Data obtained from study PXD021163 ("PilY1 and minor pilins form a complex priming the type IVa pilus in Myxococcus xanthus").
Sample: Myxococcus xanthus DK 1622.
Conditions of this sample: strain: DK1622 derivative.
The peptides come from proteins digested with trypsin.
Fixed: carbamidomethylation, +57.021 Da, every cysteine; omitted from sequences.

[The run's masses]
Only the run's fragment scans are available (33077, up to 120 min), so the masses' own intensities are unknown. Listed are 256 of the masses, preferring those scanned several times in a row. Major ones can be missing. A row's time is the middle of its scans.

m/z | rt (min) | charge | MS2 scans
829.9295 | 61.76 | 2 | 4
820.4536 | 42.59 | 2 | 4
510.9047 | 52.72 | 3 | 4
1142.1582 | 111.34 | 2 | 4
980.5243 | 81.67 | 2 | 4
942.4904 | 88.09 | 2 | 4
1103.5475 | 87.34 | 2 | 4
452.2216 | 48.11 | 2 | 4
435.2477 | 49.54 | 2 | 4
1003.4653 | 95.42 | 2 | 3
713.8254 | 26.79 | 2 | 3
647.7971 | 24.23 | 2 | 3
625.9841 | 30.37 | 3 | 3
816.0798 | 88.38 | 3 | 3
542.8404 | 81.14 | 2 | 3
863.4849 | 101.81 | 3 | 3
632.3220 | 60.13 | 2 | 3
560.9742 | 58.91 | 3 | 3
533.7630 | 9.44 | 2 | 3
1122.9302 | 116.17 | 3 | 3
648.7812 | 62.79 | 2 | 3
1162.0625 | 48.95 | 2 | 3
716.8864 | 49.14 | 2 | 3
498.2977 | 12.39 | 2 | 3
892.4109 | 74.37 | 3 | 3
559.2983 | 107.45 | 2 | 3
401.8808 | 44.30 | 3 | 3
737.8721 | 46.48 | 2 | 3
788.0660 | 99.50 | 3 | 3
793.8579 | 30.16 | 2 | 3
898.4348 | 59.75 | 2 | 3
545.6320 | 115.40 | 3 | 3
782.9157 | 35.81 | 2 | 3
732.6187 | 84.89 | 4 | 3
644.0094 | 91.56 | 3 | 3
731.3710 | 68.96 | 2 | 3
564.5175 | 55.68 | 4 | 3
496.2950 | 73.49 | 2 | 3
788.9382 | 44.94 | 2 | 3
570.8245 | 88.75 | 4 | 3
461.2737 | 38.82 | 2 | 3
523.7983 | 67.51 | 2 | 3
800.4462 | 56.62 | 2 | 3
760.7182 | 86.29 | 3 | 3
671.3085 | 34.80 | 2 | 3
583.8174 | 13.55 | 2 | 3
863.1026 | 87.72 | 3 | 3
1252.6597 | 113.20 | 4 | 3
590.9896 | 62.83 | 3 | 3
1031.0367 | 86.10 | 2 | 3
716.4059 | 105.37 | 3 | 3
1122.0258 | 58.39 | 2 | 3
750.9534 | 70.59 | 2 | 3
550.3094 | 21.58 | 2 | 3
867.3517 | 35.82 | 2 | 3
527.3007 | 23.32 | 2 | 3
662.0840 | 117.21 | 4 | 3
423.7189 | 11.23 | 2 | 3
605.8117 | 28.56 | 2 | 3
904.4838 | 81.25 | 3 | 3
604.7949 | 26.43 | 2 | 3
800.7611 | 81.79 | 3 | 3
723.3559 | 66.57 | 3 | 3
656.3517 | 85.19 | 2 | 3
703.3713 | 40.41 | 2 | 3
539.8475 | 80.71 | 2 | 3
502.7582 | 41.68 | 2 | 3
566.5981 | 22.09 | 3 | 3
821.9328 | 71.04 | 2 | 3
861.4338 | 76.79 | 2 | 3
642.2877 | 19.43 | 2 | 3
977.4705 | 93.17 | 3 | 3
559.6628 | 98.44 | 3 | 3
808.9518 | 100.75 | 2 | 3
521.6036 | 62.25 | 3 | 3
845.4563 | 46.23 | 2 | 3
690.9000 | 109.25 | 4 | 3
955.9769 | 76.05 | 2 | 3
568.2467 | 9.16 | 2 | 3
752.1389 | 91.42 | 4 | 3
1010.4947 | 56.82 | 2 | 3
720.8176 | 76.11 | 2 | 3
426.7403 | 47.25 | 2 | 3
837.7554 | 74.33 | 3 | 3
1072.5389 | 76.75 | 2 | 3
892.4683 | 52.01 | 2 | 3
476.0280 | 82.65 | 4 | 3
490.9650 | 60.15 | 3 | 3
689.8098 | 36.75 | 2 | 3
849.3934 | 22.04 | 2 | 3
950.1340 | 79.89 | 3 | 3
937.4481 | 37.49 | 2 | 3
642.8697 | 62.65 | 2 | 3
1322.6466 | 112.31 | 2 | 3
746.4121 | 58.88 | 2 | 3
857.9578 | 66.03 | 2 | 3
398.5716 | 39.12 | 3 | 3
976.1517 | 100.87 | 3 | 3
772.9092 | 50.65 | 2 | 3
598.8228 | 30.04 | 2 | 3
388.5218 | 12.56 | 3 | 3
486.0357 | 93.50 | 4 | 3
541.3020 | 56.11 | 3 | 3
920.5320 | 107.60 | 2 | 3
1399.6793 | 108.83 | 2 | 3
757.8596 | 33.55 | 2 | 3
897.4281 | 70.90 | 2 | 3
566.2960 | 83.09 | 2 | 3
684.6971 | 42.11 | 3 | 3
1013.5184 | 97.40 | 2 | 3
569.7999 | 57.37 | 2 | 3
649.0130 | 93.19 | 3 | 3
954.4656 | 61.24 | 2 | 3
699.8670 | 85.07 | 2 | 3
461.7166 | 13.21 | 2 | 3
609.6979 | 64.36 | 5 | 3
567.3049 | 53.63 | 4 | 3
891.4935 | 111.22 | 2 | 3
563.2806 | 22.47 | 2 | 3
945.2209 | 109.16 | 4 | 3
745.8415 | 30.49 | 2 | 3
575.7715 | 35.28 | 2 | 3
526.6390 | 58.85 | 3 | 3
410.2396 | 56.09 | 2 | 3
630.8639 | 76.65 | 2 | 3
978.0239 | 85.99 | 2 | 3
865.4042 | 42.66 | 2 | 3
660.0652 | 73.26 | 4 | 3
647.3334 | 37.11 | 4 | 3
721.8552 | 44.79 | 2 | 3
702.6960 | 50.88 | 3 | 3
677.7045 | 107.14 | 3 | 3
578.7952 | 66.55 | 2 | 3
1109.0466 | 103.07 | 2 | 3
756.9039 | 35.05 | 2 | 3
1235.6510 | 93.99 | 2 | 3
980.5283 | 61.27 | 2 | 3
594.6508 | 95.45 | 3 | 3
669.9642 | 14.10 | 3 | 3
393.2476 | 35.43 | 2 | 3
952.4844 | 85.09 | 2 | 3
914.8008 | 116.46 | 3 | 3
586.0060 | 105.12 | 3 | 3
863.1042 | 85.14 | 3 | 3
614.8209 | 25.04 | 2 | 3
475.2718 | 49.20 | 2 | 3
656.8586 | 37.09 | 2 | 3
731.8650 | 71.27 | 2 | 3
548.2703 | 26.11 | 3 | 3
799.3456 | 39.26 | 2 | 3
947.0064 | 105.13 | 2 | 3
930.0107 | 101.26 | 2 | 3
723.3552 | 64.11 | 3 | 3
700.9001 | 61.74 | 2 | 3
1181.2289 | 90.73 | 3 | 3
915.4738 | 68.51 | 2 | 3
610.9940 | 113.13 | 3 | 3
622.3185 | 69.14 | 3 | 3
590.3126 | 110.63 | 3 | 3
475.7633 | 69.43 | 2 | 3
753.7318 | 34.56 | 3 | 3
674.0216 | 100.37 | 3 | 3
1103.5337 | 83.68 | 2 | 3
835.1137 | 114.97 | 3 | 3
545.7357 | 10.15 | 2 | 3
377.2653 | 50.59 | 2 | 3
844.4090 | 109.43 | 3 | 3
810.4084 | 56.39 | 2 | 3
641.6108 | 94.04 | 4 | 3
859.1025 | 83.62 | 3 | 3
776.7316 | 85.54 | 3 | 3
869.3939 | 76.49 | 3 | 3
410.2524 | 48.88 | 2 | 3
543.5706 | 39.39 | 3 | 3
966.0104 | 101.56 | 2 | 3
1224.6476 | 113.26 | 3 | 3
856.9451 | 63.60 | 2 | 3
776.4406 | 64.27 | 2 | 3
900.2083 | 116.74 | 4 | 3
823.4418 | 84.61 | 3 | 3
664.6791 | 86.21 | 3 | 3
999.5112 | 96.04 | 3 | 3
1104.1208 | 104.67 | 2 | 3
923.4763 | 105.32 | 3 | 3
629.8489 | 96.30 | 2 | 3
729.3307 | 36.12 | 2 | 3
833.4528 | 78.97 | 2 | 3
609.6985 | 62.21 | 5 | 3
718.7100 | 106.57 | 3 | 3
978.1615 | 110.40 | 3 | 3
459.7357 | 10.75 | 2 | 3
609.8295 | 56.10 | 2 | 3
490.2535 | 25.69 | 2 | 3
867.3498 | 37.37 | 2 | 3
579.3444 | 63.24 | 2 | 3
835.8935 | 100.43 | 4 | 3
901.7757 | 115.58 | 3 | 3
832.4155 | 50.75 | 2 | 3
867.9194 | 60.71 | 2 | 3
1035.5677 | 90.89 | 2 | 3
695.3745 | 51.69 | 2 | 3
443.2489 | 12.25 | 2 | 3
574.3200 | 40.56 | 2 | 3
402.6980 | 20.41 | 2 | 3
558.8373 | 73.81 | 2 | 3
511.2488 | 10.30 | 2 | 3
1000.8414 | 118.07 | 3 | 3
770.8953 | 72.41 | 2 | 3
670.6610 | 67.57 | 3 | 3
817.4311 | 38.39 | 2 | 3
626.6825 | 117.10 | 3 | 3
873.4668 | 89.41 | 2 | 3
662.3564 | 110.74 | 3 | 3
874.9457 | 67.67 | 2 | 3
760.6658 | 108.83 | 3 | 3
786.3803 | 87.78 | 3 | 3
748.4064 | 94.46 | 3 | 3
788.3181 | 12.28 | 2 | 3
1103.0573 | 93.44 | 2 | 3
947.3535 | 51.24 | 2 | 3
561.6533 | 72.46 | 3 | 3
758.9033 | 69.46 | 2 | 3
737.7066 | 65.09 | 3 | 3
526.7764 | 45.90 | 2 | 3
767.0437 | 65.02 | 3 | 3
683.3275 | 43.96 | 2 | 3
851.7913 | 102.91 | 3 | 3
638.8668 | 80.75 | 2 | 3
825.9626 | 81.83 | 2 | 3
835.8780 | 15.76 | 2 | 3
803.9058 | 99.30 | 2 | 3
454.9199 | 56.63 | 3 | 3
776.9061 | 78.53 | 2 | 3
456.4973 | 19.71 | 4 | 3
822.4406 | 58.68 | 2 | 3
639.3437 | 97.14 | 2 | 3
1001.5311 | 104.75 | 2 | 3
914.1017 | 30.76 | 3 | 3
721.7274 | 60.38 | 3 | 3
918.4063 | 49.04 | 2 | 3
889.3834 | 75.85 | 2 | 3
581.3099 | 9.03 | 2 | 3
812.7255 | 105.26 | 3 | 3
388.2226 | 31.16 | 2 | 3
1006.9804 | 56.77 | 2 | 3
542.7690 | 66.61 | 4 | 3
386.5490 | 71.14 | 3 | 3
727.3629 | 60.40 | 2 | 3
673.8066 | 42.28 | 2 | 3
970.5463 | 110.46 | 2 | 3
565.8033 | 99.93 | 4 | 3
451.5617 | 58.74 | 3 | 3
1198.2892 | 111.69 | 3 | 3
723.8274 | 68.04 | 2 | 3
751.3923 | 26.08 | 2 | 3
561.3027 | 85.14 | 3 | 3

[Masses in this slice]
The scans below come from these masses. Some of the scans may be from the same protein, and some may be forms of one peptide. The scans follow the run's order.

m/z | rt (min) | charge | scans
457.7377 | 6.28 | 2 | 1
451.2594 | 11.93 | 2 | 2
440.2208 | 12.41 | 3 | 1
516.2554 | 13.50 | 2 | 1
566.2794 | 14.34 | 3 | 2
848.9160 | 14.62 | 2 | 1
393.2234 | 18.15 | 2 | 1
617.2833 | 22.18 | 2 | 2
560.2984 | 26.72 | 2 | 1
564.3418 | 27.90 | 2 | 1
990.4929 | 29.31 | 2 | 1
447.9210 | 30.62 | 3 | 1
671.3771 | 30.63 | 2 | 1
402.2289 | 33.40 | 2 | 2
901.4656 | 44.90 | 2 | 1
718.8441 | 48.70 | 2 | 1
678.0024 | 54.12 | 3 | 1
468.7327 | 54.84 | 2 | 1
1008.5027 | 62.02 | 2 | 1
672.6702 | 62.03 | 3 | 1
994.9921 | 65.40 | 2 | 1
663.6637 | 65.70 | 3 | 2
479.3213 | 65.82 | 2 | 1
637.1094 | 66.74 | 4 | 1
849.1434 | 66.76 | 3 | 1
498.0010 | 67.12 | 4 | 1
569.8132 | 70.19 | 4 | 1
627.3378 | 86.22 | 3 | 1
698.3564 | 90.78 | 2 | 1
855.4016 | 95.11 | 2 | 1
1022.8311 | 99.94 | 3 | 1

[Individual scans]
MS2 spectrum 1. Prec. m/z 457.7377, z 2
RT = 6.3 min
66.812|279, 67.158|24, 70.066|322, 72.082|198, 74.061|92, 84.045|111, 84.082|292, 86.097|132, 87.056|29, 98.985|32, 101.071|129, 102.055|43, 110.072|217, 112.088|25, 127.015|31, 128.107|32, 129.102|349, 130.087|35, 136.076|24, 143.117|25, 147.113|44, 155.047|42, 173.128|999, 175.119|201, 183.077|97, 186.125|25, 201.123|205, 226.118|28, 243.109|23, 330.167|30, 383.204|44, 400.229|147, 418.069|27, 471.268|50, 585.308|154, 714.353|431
Peptide candidates:
  TVENAPQR - very strong
From: Chaperone protein HtpG (htpG, Q1CZI7)
Assigned peaks: 70.066: imm(P), 72.082: imm(V), 74.061: a1, 84.045: imm(E-H2O), 87.056: imm(N), 101.071: imm(Q), 102.055: imm(E), 112.088: imm(R-NH3), 173.128: a2, 175.119: y1, 201.123: b2, 226.118: internal PQ, 330.167: b3, 383.204: y3-NH3, 400.229: y3, 471.268: y4, 585.308: y5, 714.353: y6

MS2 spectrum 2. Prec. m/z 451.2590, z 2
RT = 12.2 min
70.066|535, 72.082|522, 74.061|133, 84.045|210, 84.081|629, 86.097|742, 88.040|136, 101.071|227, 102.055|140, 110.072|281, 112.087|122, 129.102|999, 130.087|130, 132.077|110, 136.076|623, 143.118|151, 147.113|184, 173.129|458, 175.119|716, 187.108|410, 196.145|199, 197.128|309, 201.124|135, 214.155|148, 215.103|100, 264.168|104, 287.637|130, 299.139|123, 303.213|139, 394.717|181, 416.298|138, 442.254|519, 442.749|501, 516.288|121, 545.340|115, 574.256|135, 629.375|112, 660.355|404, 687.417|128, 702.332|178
Peptide candidates:
  QLDEIKR - strong
From: FHA domain protein (MXAN_2001, Q1DAT7)
Assigned peaks: 84.045: imm(E-H2O), 84.081: imm(K-NH3), 86.097: imm(L/I), 88.040: imm(D), 101.071: a1, 102.055: imm(E), 112.087: imm(R-NH3), 175.119: y1, 214.155: a2, 264.168: y4-H2O²⁺, 303.213: y2, 416.298: y3, 442.254: precursor-H2O²⁺, 442.749: precursor-NH3²⁺, 545.340: y4

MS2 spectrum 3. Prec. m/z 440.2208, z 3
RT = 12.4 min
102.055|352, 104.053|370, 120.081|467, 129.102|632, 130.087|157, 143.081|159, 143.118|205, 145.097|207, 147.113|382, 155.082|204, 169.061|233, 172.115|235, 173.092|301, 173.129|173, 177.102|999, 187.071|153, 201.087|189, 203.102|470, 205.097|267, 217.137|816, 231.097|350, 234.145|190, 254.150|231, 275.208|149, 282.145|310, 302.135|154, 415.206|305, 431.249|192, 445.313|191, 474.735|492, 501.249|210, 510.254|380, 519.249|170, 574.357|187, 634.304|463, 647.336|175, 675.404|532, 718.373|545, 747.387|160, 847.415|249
Peptide candidates:
  EGLATEAEQKDK - very strong
From: Chaperone protein HtpG (htpG, Q1CZI7)
Assigned peaks: 102.055: a1, 129.102: y1-H2O, 130.087: y1-NH3, 147.113: y1, 169.061: b2-H2O, 187.071: b2, 282.145: b3-H2O, 302.135: internal ATE, 415.206: y7-H2O²⁺, 474.735: y8²⁺, 501.249: y9-H2O²⁺, 510.254: y9²⁺, 647.336: y5, 718.373: y6, 847.415: y7

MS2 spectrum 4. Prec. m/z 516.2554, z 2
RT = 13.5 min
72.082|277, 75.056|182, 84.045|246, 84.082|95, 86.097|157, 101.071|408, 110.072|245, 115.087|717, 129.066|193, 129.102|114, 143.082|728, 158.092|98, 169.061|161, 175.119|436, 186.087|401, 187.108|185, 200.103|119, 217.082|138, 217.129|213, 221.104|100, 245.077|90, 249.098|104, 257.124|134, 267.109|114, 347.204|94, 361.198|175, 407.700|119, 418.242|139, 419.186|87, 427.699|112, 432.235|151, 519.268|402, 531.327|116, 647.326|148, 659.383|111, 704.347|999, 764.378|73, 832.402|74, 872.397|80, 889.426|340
Peptide candidates:
  AAGQGQSAWR - very strong
From: Chaperone protein HtpG (htpG, Q1CZI7)
Assigned peaks: 84.045: imm(Q-NH3), 101.071: imm(Q), 115.087: a2, 129.066: internal AG, 143.082: b2, 158.092: y1-NH3, 175.119: y1, 186.087: internal GQ, 200.103: b3, 257.124: internal AGQ, 361.198: y2, 407.700: y7-H2O²⁺, 432.235: y3, 519.268: y4, 647.326: y5, 704.347: y6, 832.402: y7, 872.397: y8-NH3, 889.426: y8

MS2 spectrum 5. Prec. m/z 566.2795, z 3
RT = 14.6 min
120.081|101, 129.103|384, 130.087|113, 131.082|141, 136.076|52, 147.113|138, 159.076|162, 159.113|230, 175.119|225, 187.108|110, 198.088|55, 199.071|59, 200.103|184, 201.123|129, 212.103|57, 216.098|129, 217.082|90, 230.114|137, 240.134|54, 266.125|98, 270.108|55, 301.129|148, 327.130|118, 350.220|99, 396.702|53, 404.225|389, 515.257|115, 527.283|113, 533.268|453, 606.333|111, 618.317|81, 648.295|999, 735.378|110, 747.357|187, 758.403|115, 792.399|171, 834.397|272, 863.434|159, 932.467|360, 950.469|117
Peptide candidates:
  LVHQGAEGASVDEGTAR - very strong
From: FHA domain protein (MXAN_2001, Q1DAT7)
Assigned peaks: 131.082: internal AS-CO, 159.076: internal AS, 159.113: internal SV-CO, 175.119: y1, 187.108: internal SV, 198.088: internal GAS-H2O, 212.103: internal GTA-H2O, 216.098: internal GAS, 230.114: internal GTA, 266.125: internal HQ, 350.220: b3, 396.702: b8²⁺, 404.225: y4, 515.257: y5-H2O, 533.268: y5, 606.333: b6, 648.295: y6, 735.378: b7, 747.357: y7, 792.399: b8, 834.397: y8, 863.434: b9, 950.469: b10

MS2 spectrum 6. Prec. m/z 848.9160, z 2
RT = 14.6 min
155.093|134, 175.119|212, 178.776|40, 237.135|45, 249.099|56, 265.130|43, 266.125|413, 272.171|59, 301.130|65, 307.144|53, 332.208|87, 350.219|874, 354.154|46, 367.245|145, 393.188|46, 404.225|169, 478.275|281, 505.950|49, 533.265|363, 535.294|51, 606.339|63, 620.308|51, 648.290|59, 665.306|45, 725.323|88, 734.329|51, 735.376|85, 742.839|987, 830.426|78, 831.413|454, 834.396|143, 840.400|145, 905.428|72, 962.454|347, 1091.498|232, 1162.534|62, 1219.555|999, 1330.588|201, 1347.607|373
The same neutral mass as scan 5, in a different charge state and at about the same time. Shared peaks include scan 5's b3, b6, b7, y1, y4, y5, y6 and y8.
Peptide candidates:
  LVHQGAEGASVDEGTAR - very strong
From: FHA domain protein (MXAN_2001, Q1DAT7)
Assigned peaks: 175.119: y1, 237.135: internal VH, 266.125: internal HQ, 332.208: b3-H2O, 350.219: b3, 404.225: y4, 478.275: b4, 533.265: y5, 535.294: b5, 606.339: b6, 648.290: y6, 665.306: y14-H2O²⁺, 734.329: y15-NH3²⁺, 735.376: b7, 742.839: y15²⁺, 834.396: y8, 840.400: precursor-NH3²⁺, 905.428: y9, 962.454: y10, 1091.498: y11, 1162.534: y12, 1219.555: y13, 1330.588: y14-NH3, 1347.607: y14

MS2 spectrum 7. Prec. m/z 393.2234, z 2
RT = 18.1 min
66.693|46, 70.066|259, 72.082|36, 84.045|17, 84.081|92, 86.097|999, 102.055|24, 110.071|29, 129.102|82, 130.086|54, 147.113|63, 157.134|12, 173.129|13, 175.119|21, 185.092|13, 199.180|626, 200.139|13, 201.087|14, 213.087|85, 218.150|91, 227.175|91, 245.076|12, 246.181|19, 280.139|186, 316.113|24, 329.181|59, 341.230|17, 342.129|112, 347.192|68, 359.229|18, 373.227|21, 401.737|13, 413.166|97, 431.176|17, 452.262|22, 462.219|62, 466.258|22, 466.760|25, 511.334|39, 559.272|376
Peptide candidates:
  LIPDEAK - very strong
From: Chaperone protein HtpG (htpG, Q1CZI7)
Assigned peaks: 70.066: imm(P), 84.045: imm(E-H2O), 84.081: imm(K-NH3), 86.097: imm(L/I), 102.055: imm(E), 129.102: y1-H2O, 130.086: y1-NH3, 147.113: y1, 185.092: internal PD-CO, 199.180: a2, 200.139: y2-H2O, 201.087: internal EA, 213.087: internal PD, 218.150: y2, 227.175: b2, 245.076: internal DE, 280.139: y5²⁺, 316.113: internal DEA, 329.181: y3-H2O, 342.129: internal PDE, 347.192: y3, 413.166: internal PDEA, 462.219: y4, 559.272: y5

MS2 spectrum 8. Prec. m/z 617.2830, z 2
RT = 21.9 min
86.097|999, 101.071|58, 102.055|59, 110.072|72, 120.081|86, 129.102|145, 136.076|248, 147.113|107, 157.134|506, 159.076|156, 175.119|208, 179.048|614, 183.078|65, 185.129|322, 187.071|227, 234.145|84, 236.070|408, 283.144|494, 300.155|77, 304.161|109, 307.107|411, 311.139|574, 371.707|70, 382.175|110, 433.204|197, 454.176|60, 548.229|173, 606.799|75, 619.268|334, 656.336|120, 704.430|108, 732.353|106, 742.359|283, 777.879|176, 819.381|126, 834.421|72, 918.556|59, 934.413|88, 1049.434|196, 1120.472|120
Peptide candidates:
  LADDSLADEER - very strong
From: Uncharacterized protein (MXAN_0572, Q1DET2)
Assigned peaks: 86.097: imm(L/I), 102.055: imm(E), 157.134: a2, 159.076: internal AD-CO, 175.119: y1, 185.129: b2, 187.071: internal AD, 300.155: b3, 304.161: y2, 433.204: y3, 548.229: y4, 619.268: y5, 732.353: y6, 819.381: y7, 934.413: y8, 1049.434: y9, 1120.472: y10

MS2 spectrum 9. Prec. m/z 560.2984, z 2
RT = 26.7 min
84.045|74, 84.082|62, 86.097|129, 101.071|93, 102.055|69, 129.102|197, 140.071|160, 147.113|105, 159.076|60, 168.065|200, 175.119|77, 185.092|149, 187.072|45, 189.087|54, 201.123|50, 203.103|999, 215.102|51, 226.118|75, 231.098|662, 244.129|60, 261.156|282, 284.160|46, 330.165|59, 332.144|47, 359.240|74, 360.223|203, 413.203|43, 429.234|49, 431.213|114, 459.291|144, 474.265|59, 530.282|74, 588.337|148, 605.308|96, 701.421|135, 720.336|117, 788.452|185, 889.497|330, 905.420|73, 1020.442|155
Peptide candidates:
  TETSLEVVNK - very strong
From: Chaperone protein HtpG (htpG, Q1CZI7)
Assigned peaks: 84.045: imm(E-H2O), 84.082: imm(K-NH3), 86.097: imm(L/I), 102.055: imm(E), 129.102: y1-H2O, 147.113: y1, 189.087: internal TS, 201.123: internal SL, 203.103: a2, 231.098: b2, 244.129: y2-NH3, 261.156: y2, 330.165: internal SLE, 332.144: b3, 360.223: y3, 429.234: internal SLEV, 431.213: internal ETSL, 459.291: y4, 588.337: y5, 701.421: y6, 788.452: y7, 889.497: y8

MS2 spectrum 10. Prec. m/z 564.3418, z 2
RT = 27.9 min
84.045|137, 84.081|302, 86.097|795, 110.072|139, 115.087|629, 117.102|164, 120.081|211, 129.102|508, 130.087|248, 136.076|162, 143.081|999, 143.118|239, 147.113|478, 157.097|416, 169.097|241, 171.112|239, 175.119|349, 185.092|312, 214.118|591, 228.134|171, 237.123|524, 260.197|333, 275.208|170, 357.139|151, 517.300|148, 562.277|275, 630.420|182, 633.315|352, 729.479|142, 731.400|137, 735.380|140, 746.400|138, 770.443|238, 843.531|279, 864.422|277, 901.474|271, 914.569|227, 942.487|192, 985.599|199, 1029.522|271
Peptide candidates:
  AAAANVELLKK - very strong
From: Uncharacterized protein (MXAN_0572, Q1DET2)
Assigned peaks: 84.045: imm(E-H2O), 84.081: imm(K-NH3), 86.097: imm(L/I), 115.087: a2, 129.102: y1-H2O, 130.087: y1-NH3, 143.081: b2, 147.113: y1, 214.118: b3, 275.208: y2, 630.420: y5, 729.479: y6, 843.531: y7, 914.569: y8, 985.599: y9

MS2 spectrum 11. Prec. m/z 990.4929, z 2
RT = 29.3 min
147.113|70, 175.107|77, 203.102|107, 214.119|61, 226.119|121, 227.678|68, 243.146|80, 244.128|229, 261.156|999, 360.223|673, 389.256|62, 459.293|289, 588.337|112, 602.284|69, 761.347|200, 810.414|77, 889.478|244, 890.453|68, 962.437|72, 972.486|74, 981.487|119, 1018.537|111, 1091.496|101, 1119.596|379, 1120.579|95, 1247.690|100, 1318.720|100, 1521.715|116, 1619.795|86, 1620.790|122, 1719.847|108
Compared with scan 9, the neutral mass is about 860.39 Da heavier. The peaks in common include that scan's y1, y2, y3, y4 and y5. Moved by the same mass: that scan's b2 to 1091.496 (b11 here).
Peptide candidates:
  TTGTGDEAKTETSLEVVNK - very strong
From: Chaperone protein HtpG (htpG, Q1CZI7)
Assigned peaks: 147.113: y1, 175.107: a2, 203.102: b2, 214.119: internal VN, 243.146: y2-H2O, 244.128: y2-NH3, 261.156: y2, 360.223: y3, 459.293: y4, 588.337: y5, 761.347: b15²⁺, 810.414: y15²⁺, 962.437: b10, 981.487: precursor-H2O²⁺, 1018.537: y9, 1091.496: b11, 1119.596: y10, 1247.690: y11, 1318.720: y12, 1521.715: b15, 1619.795: y15, 1620.790: b16, 1719.847: b17

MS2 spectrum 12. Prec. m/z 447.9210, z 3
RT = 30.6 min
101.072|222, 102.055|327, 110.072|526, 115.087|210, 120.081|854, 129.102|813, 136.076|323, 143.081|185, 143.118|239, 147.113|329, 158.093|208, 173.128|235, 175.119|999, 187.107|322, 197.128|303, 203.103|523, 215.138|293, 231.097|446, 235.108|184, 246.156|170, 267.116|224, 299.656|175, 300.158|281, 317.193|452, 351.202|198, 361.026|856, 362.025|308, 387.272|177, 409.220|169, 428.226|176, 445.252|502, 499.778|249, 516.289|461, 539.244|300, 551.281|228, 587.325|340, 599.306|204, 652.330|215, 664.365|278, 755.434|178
Peptide candidates:
  LKLEEAAAAQAAR - very strong
From: FHA domain protein (MXAN_2001, Q1DAT7)
Assigned peaks: 101.072: imm(Q), 102.055: imm(E), 158.093: y1-NH3, 175.119: y1, 246.156: y2, 317.193: y3, 428.226: y4-NH3, 445.252: y4, 516.289: y5, 587.325: y6, 755.434: b7

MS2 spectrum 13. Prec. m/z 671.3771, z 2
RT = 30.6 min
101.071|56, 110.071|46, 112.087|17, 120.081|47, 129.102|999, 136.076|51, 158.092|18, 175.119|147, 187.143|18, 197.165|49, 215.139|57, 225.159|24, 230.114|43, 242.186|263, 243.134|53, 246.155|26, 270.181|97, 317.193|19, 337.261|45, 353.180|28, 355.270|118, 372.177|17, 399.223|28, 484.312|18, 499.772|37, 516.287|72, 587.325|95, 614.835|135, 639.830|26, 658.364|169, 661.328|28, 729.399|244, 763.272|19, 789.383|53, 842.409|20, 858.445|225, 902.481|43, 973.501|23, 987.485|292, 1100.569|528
Same neutral mass as scan 12, in a different charge state and at about the same time. Recurring here: that scan's y1, y2, y3, y5 and y6.
Peptide candidates:
  LKLEEAAAAQAAR - very strong
From: FHA domain protein (MXAN_2001, Q1DAT7)
Assigned peaks: 101.071: imm(Q), 112.087: imm(R-NH3), 158.092: y1-NH3, 175.119: y1, 215.139: internal LE-CO, 225.159: b2-NH3, 242.186: b2, 243.134: internal LE, 246.155: y2, 317.193: y3, 337.261: b3-H2O, 355.270: b3, 372.177: internal LEE, 484.312: b4, 516.287: y5, 587.325: y6, 614.835: y12²⁺, 658.364: y7, 729.399: y8, 858.445: y9, 987.485: y10, 1100.569: y11

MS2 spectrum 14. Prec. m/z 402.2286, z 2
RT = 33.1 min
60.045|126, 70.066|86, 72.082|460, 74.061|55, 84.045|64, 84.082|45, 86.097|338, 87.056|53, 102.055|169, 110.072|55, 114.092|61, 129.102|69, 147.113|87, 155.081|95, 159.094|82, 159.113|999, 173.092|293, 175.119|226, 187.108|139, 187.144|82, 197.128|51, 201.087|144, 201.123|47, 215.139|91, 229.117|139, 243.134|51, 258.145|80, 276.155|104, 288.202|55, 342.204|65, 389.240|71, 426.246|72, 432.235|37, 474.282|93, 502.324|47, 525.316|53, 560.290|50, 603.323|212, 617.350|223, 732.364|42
Peptide candidates:
  SVDLLEK - very strong
From: Chaperone protein HtpG (htpG, Q1CZI7)
Assigned peaks: 60.045: a1, 72.082: imm(V), 84.045: imm(E-H2O), 84.082: imm(K-NH3), 86.097: imm(L/I), 102.055: imm(E), 129.102: y1-H2O, 147.113: y1, 159.113: a2, 187.108: b2, 201.123: internal DL-CO, 215.139: internal LE-CO, 229.117: internal DL, 243.134: internal LE, 258.145: y2-H2O, 276.155: y2, 342.204: internal DLL, 389.240: y3, 502.324: y4, 617.350: y5

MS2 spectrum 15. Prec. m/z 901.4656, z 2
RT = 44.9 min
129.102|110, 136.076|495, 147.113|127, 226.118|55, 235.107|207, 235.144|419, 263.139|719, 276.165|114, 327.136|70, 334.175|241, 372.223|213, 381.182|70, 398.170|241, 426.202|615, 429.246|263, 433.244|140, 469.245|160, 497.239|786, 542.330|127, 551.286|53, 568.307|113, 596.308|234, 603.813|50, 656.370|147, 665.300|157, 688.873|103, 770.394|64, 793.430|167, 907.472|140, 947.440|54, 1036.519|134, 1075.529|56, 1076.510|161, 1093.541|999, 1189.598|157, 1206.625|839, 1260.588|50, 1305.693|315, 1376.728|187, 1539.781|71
Peptide candidates:
  VYYAVIGENHNLGPQK - very strong
From: FHA domain protein (MXAN_2001, Q1DAT7)
Assigned peaks: 129.102: y1-H2O, 136.076: imm(Y), 147.113: y1, 226.118: internal PQ, 235.107: internal YA, 235.144: a2, 263.139: b2, 327.136: internal YY, 334.175: internal YAV, 372.223: y3, 398.170: internal YYA, 426.202: b3, 429.246: y4, 469.245: a4, 497.239: b4, 542.330: y5, 596.308: b5, 603.813: y11²⁺, 656.370: y6, 688.873: y13²⁺, 770.394: y14²⁺, 793.430: y7, 907.472: y8, 1036.519: y9, 1075.529: y10-H2O, 1076.510: y10-NH3, 1093.541: y10, 1189.598: y11-NH3, 1206.625: y11, 1260.588: b11, 1305.693: y12, 1376.728: y13, 1539.781: y14

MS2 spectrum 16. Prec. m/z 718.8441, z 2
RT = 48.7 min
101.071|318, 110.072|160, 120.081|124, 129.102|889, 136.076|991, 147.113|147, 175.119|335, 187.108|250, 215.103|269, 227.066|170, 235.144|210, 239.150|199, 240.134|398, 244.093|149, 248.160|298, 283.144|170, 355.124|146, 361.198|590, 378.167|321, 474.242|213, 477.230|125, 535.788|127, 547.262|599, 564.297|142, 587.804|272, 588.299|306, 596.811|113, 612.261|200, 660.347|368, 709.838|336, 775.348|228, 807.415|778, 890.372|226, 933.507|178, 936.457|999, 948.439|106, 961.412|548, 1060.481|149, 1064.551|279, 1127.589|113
Peptide candidates:
  EDQKEFLGEWR - very strong
From: Chaperone protein HtpG (htpG, Q1CZI7)
Assigned peaks: 101.071: imm(Q), 120.081: imm(F), 175.119: y1, 227.066: b2-H2O, 244.093: internal DQ, 355.124: b3-H2O, 361.198: y2, 547.262: y4, 587.804: y9-H2O²⁺, 588.299: y9-NH3²⁺, 596.811: y9²⁺, 612.261: b5-H2O, 660.347: y5, 709.838: precursor-H2O²⁺, 807.415: y6, 936.457: y7, 1064.551: y8
Probably mixed in: DVYVADWDGGNAR, 2+, precursor 719.32. Ions: 215.103: b2, 378.167: b3, 474.242: y5, 775.348: y7, 890.372: y8, 961.412: y9, 1060.481: y10

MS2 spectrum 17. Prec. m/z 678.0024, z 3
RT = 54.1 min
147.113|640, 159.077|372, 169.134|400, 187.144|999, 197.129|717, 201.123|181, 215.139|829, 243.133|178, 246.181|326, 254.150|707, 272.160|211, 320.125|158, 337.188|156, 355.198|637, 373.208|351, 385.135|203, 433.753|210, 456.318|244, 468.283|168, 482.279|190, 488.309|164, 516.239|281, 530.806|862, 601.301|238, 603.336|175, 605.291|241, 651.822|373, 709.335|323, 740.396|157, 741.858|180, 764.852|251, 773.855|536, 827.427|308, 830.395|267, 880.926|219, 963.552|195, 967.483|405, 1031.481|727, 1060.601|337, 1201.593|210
Peptide candidates:
  GTLTIEDTGIGM[Oxidation]SHDELVK - very strong
From: Chaperone protein HtpG (htpG, Q1CZI7)
Assigned peaks: 147.113: y1, 159.077: b2, 187.144: internal TL-CO, 197.129: internal TL-H2O, 215.139: internal TL, 243.133: internal IE, 246.181: y2, 254.150: b3-H2O, 272.160: b3, 355.198: b4-H2O, 373.208: b4, 468.283: b5-H2O, 488.309: y4, 516.239: y9²⁺, 601.301: y11²⁺, 603.336: y5, 651.822: y12²⁺, 709.335: y13²⁺, 740.396: y6, 741.858: y14-CH4SO²⁺, 764.852: y14-H2O²⁺, 773.855: y14²⁺, 827.427: y7, 830.395: y15²⁺, 880.926: y16²⁺, 967.483: y9-CH4SO, 1031.481: y9, 1201.593: y11

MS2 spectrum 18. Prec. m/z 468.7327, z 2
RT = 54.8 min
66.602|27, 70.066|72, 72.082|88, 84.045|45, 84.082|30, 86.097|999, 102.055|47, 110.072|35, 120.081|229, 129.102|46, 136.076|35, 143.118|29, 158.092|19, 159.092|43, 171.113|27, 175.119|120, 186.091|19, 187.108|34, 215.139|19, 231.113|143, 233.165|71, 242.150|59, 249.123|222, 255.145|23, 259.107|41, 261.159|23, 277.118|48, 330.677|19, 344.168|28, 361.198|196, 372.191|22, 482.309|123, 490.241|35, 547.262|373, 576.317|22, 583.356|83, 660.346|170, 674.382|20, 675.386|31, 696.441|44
Compared with scan 16, this peptide measures about 500.22 Da lighter. Recurring here: scan 16's y1, y2, y4 and y5.
Peptide candidates:
  EFLGEWR - very strong
From: Chaperone protein HtpG (htpG, Q1CZI7)
Assigned peaks: 84.045: imm(E-H2O), 86.097: imm(L/I), 102.055: a1, 120.081: imm(F), 143.118: internal LG-CO, 158.092: y1-NH3, 159.092: imm(W), 171.113: internal LG, 175.119: y1, 233.165: internal FL-CO, 249.123: a2, 259.107: b2-H2O, 261.159: internal FL, 277.118: b2, 330.677: y5²⁺, 344.168: y2-NH3, 361.198: y2, 372.191: b3-H2O, 490.241: y3, 547.262: y4, 660.346: y5
Probably mixed in: AGLLTPLPR, 2+, precursor 469.30. Ions: 242.150: b3, 482.309: y4, 583.356: y5, 696.441: y6

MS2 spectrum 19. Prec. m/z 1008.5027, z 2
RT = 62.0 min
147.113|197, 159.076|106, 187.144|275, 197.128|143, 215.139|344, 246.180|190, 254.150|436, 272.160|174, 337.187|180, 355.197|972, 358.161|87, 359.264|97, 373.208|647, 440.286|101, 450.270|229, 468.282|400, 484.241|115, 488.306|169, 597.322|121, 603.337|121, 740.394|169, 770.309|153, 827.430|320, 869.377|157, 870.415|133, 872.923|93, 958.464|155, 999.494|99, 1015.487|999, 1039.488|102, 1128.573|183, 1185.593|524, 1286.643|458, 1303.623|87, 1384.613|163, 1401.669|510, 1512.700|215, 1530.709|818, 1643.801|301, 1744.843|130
Relative to scan 17, the neutral mass is about 15.99 Da lighter. Shared peaks include scan 17's b3, b4, y1, y2, y4, y5, y6 and y7. Shifted by that mass, divided by the ion's charge: that scan's y9 to 1015.487, y11 to 1185.593, y16²⁺ to 872.923.
Peptide candidates:
  GTLTIEDTGIGMSHDELVK - very strong
From: Chaperone protein HtpG (htpG, Q1CZI7)
Assigned peaks: 147.113: y1, 159.076: b2, 187.144: internal TL-CO, 197.128: internal TL-H2O, 215.139: internal TL, 246.180: y2, 254.150: b3-H2O, 272.160: b3, 355.197: b4-H2O, 358.161: internal IED, 359.264: y3, 373.208: b4, 468.282: b5-H2O, 488.306: y4, 597.322: b6-H2O, 603.337: y5, 740.394: y6, 827.430: y7, 870.415: b9-H2O, 872.923: y16²⁺, 958.464: y8, 999.494: precursor-H2O²⁺, 1015.487: y9, 1128.573: y10, 1185.593: y11, 1286.643: y12, 1401.669: y13, 1512.700: y14-H2O, 1530.709: y14, 1643.801: y15, 1744.843: y16

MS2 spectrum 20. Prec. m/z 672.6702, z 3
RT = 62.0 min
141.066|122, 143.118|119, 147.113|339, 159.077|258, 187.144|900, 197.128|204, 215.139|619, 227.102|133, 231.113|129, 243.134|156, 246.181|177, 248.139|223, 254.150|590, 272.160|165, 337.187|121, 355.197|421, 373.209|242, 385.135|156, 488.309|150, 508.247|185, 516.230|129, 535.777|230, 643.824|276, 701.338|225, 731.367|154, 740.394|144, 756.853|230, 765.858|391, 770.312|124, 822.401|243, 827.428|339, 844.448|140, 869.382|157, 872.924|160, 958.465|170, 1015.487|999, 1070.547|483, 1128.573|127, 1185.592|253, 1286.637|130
Same neutral mass as scan 19, in a different charge state and at about the same time. The peaks in common include that scan's y6, y7, y8, y9, y10, y11, y12 and y16²⁺.
Peptide candidates:
  GTLTIEDTGIGMSHDELVK - very strong
From: Chaperone protein HtpG (htpG, Q1CZI7)
Assigned peaks: 141.066: b2-H2O, 147.113: y1, 159.077: b2, 187.144: internal TL-CO, 197.128: internal TL-H2O, 215.139: internal TL, 243.134: internal IE, 246.181: y2, 254.150: b3-H2O, 272.160: b3, 355.197: b4-H2O, 373.209: b4, 488.309: y4, 508.247: y9²⁺, 643.824: y12²⁺, 701.338: y13²⁺, 740.394: y6, 756.853: y14-H2O²⁺, 765.858: y14²⁺, 822.401: y15²⁺, 827.428: y7, 872.924: y16²⁺, 958.465: y8, 1015.487: y9, 1128.573: y10, 1185.592: y11, 1286.637: y12

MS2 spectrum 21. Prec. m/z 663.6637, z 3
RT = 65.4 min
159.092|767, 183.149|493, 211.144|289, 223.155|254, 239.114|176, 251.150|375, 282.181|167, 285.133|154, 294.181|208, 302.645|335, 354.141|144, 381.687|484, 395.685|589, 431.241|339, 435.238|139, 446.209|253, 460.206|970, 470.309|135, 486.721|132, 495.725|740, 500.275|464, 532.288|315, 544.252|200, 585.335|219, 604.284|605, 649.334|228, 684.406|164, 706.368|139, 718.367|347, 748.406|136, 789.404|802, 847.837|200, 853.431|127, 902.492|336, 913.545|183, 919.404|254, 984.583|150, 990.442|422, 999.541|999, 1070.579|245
Peptide candidates:
  HLTHDWEAPLAWTHFK - very strong
From: Chaperone protein HtpG (htpG, Q1CZI7)
Assigned peaks: 159.092: imm(W), 183.149: internal PL-CO, 211.144: internal PL, 223.155: a2, 239.114: internal TH, 251.150: b2, 282.181: internal APL, 285.133: internal HF, 294.181: y2, 302.645: b5²⁺, 354.141: internal THD, 395.685: b6²⁺, 431.241: y3, 460.206: b7²⁺, 486.721: b8-H2O²⁺, 495.725: b8²⁺, 500.275: y8²⁺, 532.288: y4, 544.252: b9²⁺, 604.284: b5, 706.368: internal PLAWTH, 718.367: y5, 789.404: y6, 902.492: y7, 919.404: b7, 990.442: b8, 999.541: y8, 1070.579: y9

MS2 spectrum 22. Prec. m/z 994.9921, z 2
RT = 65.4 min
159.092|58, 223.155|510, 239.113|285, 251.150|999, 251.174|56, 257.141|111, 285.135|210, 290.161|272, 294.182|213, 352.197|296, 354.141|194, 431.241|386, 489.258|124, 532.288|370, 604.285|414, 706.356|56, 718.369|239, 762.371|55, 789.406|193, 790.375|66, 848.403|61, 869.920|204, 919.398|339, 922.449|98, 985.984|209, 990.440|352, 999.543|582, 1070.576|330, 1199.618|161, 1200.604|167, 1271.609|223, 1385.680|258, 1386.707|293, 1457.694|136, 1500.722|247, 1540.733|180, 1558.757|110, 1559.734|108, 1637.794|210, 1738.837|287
Same neutral mass as scan 21, at another charge and at about the same time. Recurring here: that scan's b8, y2, y3, y4, y5, y6, y8 and y9.
Peptide candidates:
  HLTHDWEAPLAWTHFK - very strong
From: Chaperone protein HtpG (htpG, Q1CZI7)
Assigned peaks: 159.092: imm(W), 223.155: a2, 239.113: internal TH, 251.150: b2, 257.141: internal HF-CO, 285.135: internal HF, 294.182: y2, 352.197: b3, 354.141: internal THD, 431.241: y3, 489.258: b4, 532.288: y4, 604.285: b5, 718.369: y5, 762.371: a6, 789.406: y6, 790.375: b6, 848.403: b14²⁺, 869.920: y14²⁺, 919.398: b7, 985.984: precursor-H2O²⁺, 990.440: b8, 999.543: y8, 1070.576: y9, 1199.618: y10, 1271.609: b11, 1457.694: b12, 1500.722: y12, 1540.733: b13-H2O, 1558.757: b13, 1637.794: y13, 1738.837: y14

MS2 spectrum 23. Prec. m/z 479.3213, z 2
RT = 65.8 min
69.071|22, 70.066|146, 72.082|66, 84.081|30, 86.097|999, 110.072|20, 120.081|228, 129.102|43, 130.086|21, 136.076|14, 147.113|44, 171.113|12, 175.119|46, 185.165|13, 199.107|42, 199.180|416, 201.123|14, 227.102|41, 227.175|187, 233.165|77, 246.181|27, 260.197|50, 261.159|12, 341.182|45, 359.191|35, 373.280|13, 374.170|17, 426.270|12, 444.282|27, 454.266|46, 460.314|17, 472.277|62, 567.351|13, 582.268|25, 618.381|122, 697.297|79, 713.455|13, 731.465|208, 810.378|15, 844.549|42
Peptide candidates:
  ILIGTSILK - very strong
From: FHA domain protein (MXAN_2001, Q1DAT7)
Assigned peaks: 84.081: imm(K-NH3), 86.097: imm(L/I), 129.102: y1-H2O, 130.086: y1-NH3, 147.113: y1, 171.113: internal IG, 199.180: a2, 201.123: internal SI, 227.175: b2, 260.197: y2, 359.191: internal IGTS, 373.280: y3, 460.314: y4, 567.351: b6-H2O, 618.381: y6, 713.455: y7-H2O, 731.465: y7, 844.549: y8

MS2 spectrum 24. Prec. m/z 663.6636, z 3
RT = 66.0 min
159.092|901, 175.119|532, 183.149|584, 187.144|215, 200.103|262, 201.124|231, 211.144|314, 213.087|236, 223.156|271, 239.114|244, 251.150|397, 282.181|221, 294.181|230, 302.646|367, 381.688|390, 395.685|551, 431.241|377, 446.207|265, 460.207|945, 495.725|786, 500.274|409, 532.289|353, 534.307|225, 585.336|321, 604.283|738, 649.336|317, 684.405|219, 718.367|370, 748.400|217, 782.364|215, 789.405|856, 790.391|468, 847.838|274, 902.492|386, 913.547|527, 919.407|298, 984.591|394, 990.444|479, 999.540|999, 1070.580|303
Same precursor as scan 21. Shared peaks include that scan's y3, y4, y5, y6, y7, y8, y8²⁺ and y9.
Peptide candidates:
  HLTHDWEAPLAWTHFK - very strong
From: Chaperone protein HtpG (htpG, Q1CZI7)
Assigned peaks: 159.092: imm(W), 183.149: internal PL-CO, 211.144: internal PL, 223.156: a2, 239.114: internal TH, 251.150: b2, 282.181: internal APL, 294.181: y2, 302.646: b5²⁺, 395.685: b6²⁺, 431.241: y3, 460.207: b7²⁺, 495.725: b8²⁺, 500.274: y8²⁺, 532.289: y4, 604.283: b5, 718.367: y5, 789.405: y6, 902.492: y7, 919.407: b7, 990.444: b8, 999.540: y8, 1070.580: y9

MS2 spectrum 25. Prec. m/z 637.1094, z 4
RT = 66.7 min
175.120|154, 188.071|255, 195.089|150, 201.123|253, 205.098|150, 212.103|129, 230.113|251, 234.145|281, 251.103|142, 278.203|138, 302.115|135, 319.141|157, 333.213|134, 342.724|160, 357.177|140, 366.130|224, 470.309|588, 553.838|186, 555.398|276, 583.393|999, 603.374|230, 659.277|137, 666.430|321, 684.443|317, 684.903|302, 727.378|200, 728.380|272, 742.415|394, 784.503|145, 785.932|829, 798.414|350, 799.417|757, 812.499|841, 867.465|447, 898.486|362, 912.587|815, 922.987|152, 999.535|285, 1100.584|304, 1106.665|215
Peptide candidates:
  LRSLITQYSDYVGHPIKLQVSK - very strong
From: Chaperone protein HtpG (htpG, Q1CZI7)
Assigned peaks: 195.089: internal GH, 201.123: internal SL, 212.103: internal TQ-H2O, 230.113: internal TQ, 234.145: y2, 251.103: internal YS, 333.213: y3, 342.724: b6²⁺, 366.130: internal YSD, 470.309: b4, 553.838: y10²⁺, 555.398: a5, 583.393: b5, 603.374: y11²⁺, 666.430: b6-H2O, 684.443: b6, 684.903: y12²⁺, 742.415: y13²⁺, 784.503: a7, 785.932: y14²⁺, 812.499: b7, 867.465: y15²⁺, 912.587: y8, 922.987: y16-NH3²⁺, 1106.665: y10

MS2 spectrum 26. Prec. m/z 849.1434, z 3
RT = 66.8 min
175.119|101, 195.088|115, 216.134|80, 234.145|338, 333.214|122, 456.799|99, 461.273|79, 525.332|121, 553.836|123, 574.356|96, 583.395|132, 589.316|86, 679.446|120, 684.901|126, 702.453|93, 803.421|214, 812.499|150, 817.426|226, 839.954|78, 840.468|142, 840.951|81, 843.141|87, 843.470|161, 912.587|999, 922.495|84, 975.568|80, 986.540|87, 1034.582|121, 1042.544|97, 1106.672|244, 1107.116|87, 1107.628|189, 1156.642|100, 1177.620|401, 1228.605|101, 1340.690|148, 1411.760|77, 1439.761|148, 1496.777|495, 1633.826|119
Same neutral mass as scan 25, in a different charge state and at about the same time. Recurring here: scan 25's b5, b7, y2, y3, y8, y10, y10²⁺ and y12²⁺.
Peptide candidates:
  LRSLITQYSDYVGHPIKLQVSK - very strong
From: Chaperone protein HtpG (htpG, Q1CZI7)
Assigned peaks: 195.088: internal GH, 216.134: y2-H2O, 234.145: y2, 333.214: y3, 456.799: y8²⁺, 461.273: y4, 525.332: y9²⁺, 553.836: y10²⁺, 574.356: y5, 583.395: b5, 589.316: b10²⁺, 684.901: y12²⁺, 702.453: y6, 812.499: b7, 817.426: b14²⁺, 843.141: precursor-H2O³⁺, 843.470: precursor-NH3³⁺, 912.587: y8, 922.495: b16²⁺, 975.568: b8, 986.540: b17²⁺, 1034.582: b18-NH3²⁺, 1106.672: y10, 1107.116: b19²⁺, 1156.642: b20²⁺, 1177.620: b10, 1340.690: b11, 1411.760: a12, 1439.761: b12, 1496.777: b13, 1633.826: b14

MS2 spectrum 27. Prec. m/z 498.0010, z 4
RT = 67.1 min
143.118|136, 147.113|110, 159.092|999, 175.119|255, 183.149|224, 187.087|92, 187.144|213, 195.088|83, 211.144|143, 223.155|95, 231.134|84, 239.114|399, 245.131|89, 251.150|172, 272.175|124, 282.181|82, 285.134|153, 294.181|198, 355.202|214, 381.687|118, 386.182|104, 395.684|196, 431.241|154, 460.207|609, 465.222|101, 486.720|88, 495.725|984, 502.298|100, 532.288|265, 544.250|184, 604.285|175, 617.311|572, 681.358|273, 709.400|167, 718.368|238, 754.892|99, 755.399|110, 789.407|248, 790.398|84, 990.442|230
The same neutral mass as scan 22, in a different charge state, but 2 min later. Shared peaks include scan 22's b2, b5, b8, y2, y3, y4, y5 and y6.
Peptide candidates:
  HLTHDWEAPLAWTHFK - very strong
From: Chaperone protein HtpG (htpG, Q1CZI7)
Assigned peaks: 147.113: y1, 159.092: imm(W), 183.149: internal PL-CO, 211.144: internal PL, 223.155: a2, 239.114: internal TH, 245.131: b4²⁺, 251.150: b2, 282.181: internal APL, 285.134: internal HF, 294.181: y2, 386.182: internal THF, 395.684: b6²⁺, 431.241: y3, 460.207: b7²⁺, 486.720: b8-H2O²⁺, 495.725: b8²⁺, 532.288: y4, 544.250: b9²⁺, 604.285: b5, 718.368: y5, 789.407: y6, 990.442: b8

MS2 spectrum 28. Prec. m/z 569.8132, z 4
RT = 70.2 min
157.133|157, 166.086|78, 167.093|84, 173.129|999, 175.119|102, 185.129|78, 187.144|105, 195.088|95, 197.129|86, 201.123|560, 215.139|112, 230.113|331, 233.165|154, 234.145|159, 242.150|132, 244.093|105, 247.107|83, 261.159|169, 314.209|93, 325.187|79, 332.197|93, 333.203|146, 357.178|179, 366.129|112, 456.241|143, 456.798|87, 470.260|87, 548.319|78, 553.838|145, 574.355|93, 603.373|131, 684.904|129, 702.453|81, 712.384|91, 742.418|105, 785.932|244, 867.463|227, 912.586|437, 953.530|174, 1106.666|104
Compared with scan 26, the neutral mass is about 269.18 Da lighter. Shared peaks include that scan's y2, y5, y6, y8, y8²⁺, y10, y10²⁺ and y12²⁺. Moved by the same mass: that scan's b5 to 314.209 (b3 here).
Peptide candidates:
  SLITQYSDYVGHPIKLQVSK - very strong
From: Chaperone protein HtpG (htpG, Q1CZI7)
Assigned peaks: 167.093: internal GH-CO, 173.129: a2, 187.144: internal IT-CO, 195.088: internal GH, 197.129: internal IT-H2O, 201.123: b2, 215.139: internal IT, 230.113: internal TQ, 234.145: y2, 242.150: internal LQ, 314.209: b3, 366.129: internal YSD, 456.798: y8²⁺, 553.838: y10²⁺, 574.355: y5, 603.373: y11²⁺, 684.904: y12²⁺, 702.453: y6, 742.418: y13²⁺, 785.932: y14²⁺, 867.463: y15²⁺, 912.586: y8, 1106.666: y10

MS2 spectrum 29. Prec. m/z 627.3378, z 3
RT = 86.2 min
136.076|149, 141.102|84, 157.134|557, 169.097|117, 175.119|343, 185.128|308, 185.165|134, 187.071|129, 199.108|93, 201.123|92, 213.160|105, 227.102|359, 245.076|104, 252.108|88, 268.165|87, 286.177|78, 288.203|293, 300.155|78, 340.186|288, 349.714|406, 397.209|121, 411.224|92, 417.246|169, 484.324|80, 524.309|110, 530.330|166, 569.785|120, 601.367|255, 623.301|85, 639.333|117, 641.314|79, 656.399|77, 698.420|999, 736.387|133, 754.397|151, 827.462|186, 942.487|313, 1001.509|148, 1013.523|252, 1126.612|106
Peptide candidates:
  AITEPELLADEPALELR - very strong
From: Chaperone protein HtpG (htpG, Q1CZI7)
Assigned peaks: 141.102: internal PA-CO, 157.134: a2, 169.097: internal PA, 175.119: y1, 185.128: b2, 187.071: internal AD, 199.108: internal EP-CO, 227.102: internal EP, 245.076: internal DE, 268.165: b3-H2O, 286.177: b3, 288.203: y2, 300.155: internal LAD, 340.186: internal PEL, 349.714: y6²⁺, 397.209: b4-H2O, 411.224: internal EPAL, 417.246: y3, 524.309: internal PELLA, 530.330: y4, 601.367: y5, 623.301: b6-H2O, 639.333: internal PELLAD, 641.314: b6, 698.420: y6, 736.387: b7-H2O, 754.397: b7, 827.462: y7, 942.487: y8, 1013.523: y9, 1126.612: y10

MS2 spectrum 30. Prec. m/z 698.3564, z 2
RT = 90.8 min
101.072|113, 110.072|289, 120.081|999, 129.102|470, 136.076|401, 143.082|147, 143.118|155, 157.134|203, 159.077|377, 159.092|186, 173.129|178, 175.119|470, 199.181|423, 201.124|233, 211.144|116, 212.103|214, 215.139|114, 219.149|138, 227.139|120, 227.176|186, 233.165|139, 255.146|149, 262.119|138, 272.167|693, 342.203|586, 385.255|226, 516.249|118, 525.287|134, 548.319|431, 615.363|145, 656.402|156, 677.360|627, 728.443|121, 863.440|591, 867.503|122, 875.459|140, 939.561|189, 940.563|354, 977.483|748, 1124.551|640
Peptide candidates:
  TGLFNWEYLPR - very strong
From: Membrane protein (MXAN_1439, Q1DCC7)
Assigned peaks: 120.081: imm(F), 136.076: imm(Y), 159.077: b2, 159.092: imm(W), 175.119: y1, 211.144: internal LP, 255.146: y2-NH3, 262.119: internal FN, 385.255: y3, 516.249: b5-NH3, 548.319: y4, 677.360: y5, 863.440: y6, 977.483: y7

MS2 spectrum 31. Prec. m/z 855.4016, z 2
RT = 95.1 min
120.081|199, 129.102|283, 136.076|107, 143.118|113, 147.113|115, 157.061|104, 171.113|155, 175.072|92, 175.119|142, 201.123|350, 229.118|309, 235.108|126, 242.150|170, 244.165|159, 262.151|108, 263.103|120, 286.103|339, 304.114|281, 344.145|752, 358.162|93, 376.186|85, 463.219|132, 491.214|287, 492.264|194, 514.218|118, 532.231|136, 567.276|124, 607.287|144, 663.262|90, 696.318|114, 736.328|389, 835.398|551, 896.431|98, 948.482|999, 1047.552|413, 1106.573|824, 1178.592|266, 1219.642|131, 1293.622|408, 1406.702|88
Peptide candidates:
  SSELDMVLVEDMVSR - strong
From: FHA domain protein (MXAN_2001, Q1DAT7)
Assigned peaks: 157.061: b2-H2O, 175.072: b2, 175.119: y1, 262.151: y2, 286.103: b3-H2O, 304.114: b3, 358.162: internal ELD, 492.264: y4, 514.218: b5-H2O, 607.287: y5, 663.262: b6, 736.328: y6, 835.398: y7, 948.482: y8, 1047.552: y9, 1178.592: y10, 1293.622: y11, 1406.702: y12
Probably mixed in: DIDFLPLTVEYQEK, 2+, precursor 855.44. Ions: 147.113: y1, 229.118: b2, 344.145: b3, 491.214: b4, 567.276: y4, 696.318: y5, 896.431: y7, 1106.573: y9

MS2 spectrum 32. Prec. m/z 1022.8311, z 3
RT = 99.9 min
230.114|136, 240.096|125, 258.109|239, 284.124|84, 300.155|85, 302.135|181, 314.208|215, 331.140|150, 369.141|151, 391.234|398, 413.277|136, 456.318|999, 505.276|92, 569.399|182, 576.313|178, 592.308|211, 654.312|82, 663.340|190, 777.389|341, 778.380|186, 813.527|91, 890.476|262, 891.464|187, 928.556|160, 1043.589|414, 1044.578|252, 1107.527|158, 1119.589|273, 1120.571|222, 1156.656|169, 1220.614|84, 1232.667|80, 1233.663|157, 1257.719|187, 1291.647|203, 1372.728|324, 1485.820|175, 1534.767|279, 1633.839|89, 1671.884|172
Peptide candidates:
  FGGSIEAMQSIQAQEQELTQLNASNPFK - strong
From: Uncharacterized protein (MXAN_0572, Q1DET2)
Assigned peaks: 331.140: b4-H2O, 391.234: y3, 505.276: y4, 592.308: y5, 663.340: y6, 777.389: y7, 890.476: y8, 1119.589: y10, 1232.667: y11
Probably mixed in: SLLVVGSVALDSVETPFGQK, 2+, precursor 1023.56. Ions: 314.208: b3, 413.277: b4, 576.313: y5, 1107.527: y10, 1220.614: y11, 1291.647: y12, 1534.767: y15, 1633.839: y16

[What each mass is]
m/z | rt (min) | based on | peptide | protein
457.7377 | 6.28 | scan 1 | TVENAPQR | htpG
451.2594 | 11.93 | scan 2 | QLDEIKR | FHA domain protein (Q1DAT7)
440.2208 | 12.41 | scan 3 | EGLATEAEQKDK | htpG
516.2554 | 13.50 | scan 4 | AAGQGQSAWR | htpG
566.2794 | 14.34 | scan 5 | LVHQGAEGASVDEGTAR | FHA domain protein (Q1DAT7)
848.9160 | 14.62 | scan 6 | LVHQGAEGASVDEGTAR | FHA domain protein (Q1DAT7)
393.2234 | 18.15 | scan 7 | LIPDEAK | htpG
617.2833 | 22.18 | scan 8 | LADDSLADEER | Uncharacterized protein (Q1DET2)
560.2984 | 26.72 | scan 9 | TETSLEVVNK | htpG
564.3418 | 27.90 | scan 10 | AAAANVELLKK | Uncharacterized protein (Q1DET2)
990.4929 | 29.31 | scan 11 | TTGTGDEAKTETSLEVVNK | htpG
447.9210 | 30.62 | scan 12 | LKLEEAAAAQAAR | FHA domain protein (Q1DAT7)
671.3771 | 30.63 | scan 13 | LKLEEAAAAQAAR | FHA domain protein (Q1DAT7)
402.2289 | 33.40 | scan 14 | SVDLLEK | htpG
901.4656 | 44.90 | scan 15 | VYYAVIGENHNLGPQK | FHA domain protein (Q1DAT7)
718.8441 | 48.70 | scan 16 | EDQKEFLGEWR | htpG
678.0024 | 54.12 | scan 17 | GTLTIEDTGIGM[Oxidation]SHDELVK | htpG
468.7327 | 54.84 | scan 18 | EFLGEWR | htpG
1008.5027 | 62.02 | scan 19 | GTLTIEDTGIGMSHDELVK | htpG
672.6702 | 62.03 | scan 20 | GTLTIEDTGIGMSHDELVK | htpG
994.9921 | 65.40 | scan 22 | HLTHDWEAPLAWTHFK | htpG
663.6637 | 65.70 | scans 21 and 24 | HLTHDWEAPLAWTHFK | htpG
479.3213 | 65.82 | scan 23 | ILIGTSILK | FHA domain protein (Q1DAT7)
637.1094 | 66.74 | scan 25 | LRSLITQYSDYVGHPIKLQVSK | htpG
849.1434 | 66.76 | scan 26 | LRSLITQYSDYVGHPIKLQVSK | htpG
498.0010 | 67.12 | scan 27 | HLTHDWEAPLAWTHFK | htpG
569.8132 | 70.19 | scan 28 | SLITQYSDYVGHPIKLQVSK | htpG
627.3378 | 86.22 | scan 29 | AITEPELLADEPALELR | htpG
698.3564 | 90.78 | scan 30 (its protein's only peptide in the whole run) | TGLFNWEYLPR | Membrane protein (Q1DCC7) (rests on one peptide)
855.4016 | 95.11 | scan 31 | SSELDMVLVEDMVSR | FHA domain protein (Q1DAT7)
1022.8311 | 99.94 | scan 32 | FGGSIEAMQSIQAQEQELTQLNASNPFK | Uncharacterized protein (Q1DET2)

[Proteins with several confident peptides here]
- Scans 1, 3, 4, 7, 9, 11, 14, 16, 17, 18, 19, 20, 21, 22, 24, 25, 26, 27, 28 and 29: 14 peptides of Chaperone protein HtpG (htpG, Q1CZI7). These scans cover residues 2-9, 55-97, 149-158, 187-238, 261-276, 364-370 and 392-403 of its 654 residues.
- Scans 2, 5, 6, 12, 13, 15, 23 and 31: 6 peptides of FHA domain protein (MXAN_2001, Q1DAT7). These scans cover residues 34-48, 89-127, 178-193 and 234-240 of its 312 residues.
- Scans 8, 10 and 32: 3 peptides of Uncharacterized protein (MXAN_0572, Q1DET2). These scans cover residues 34-61, 190-200 and 235-245 of its 276 residues.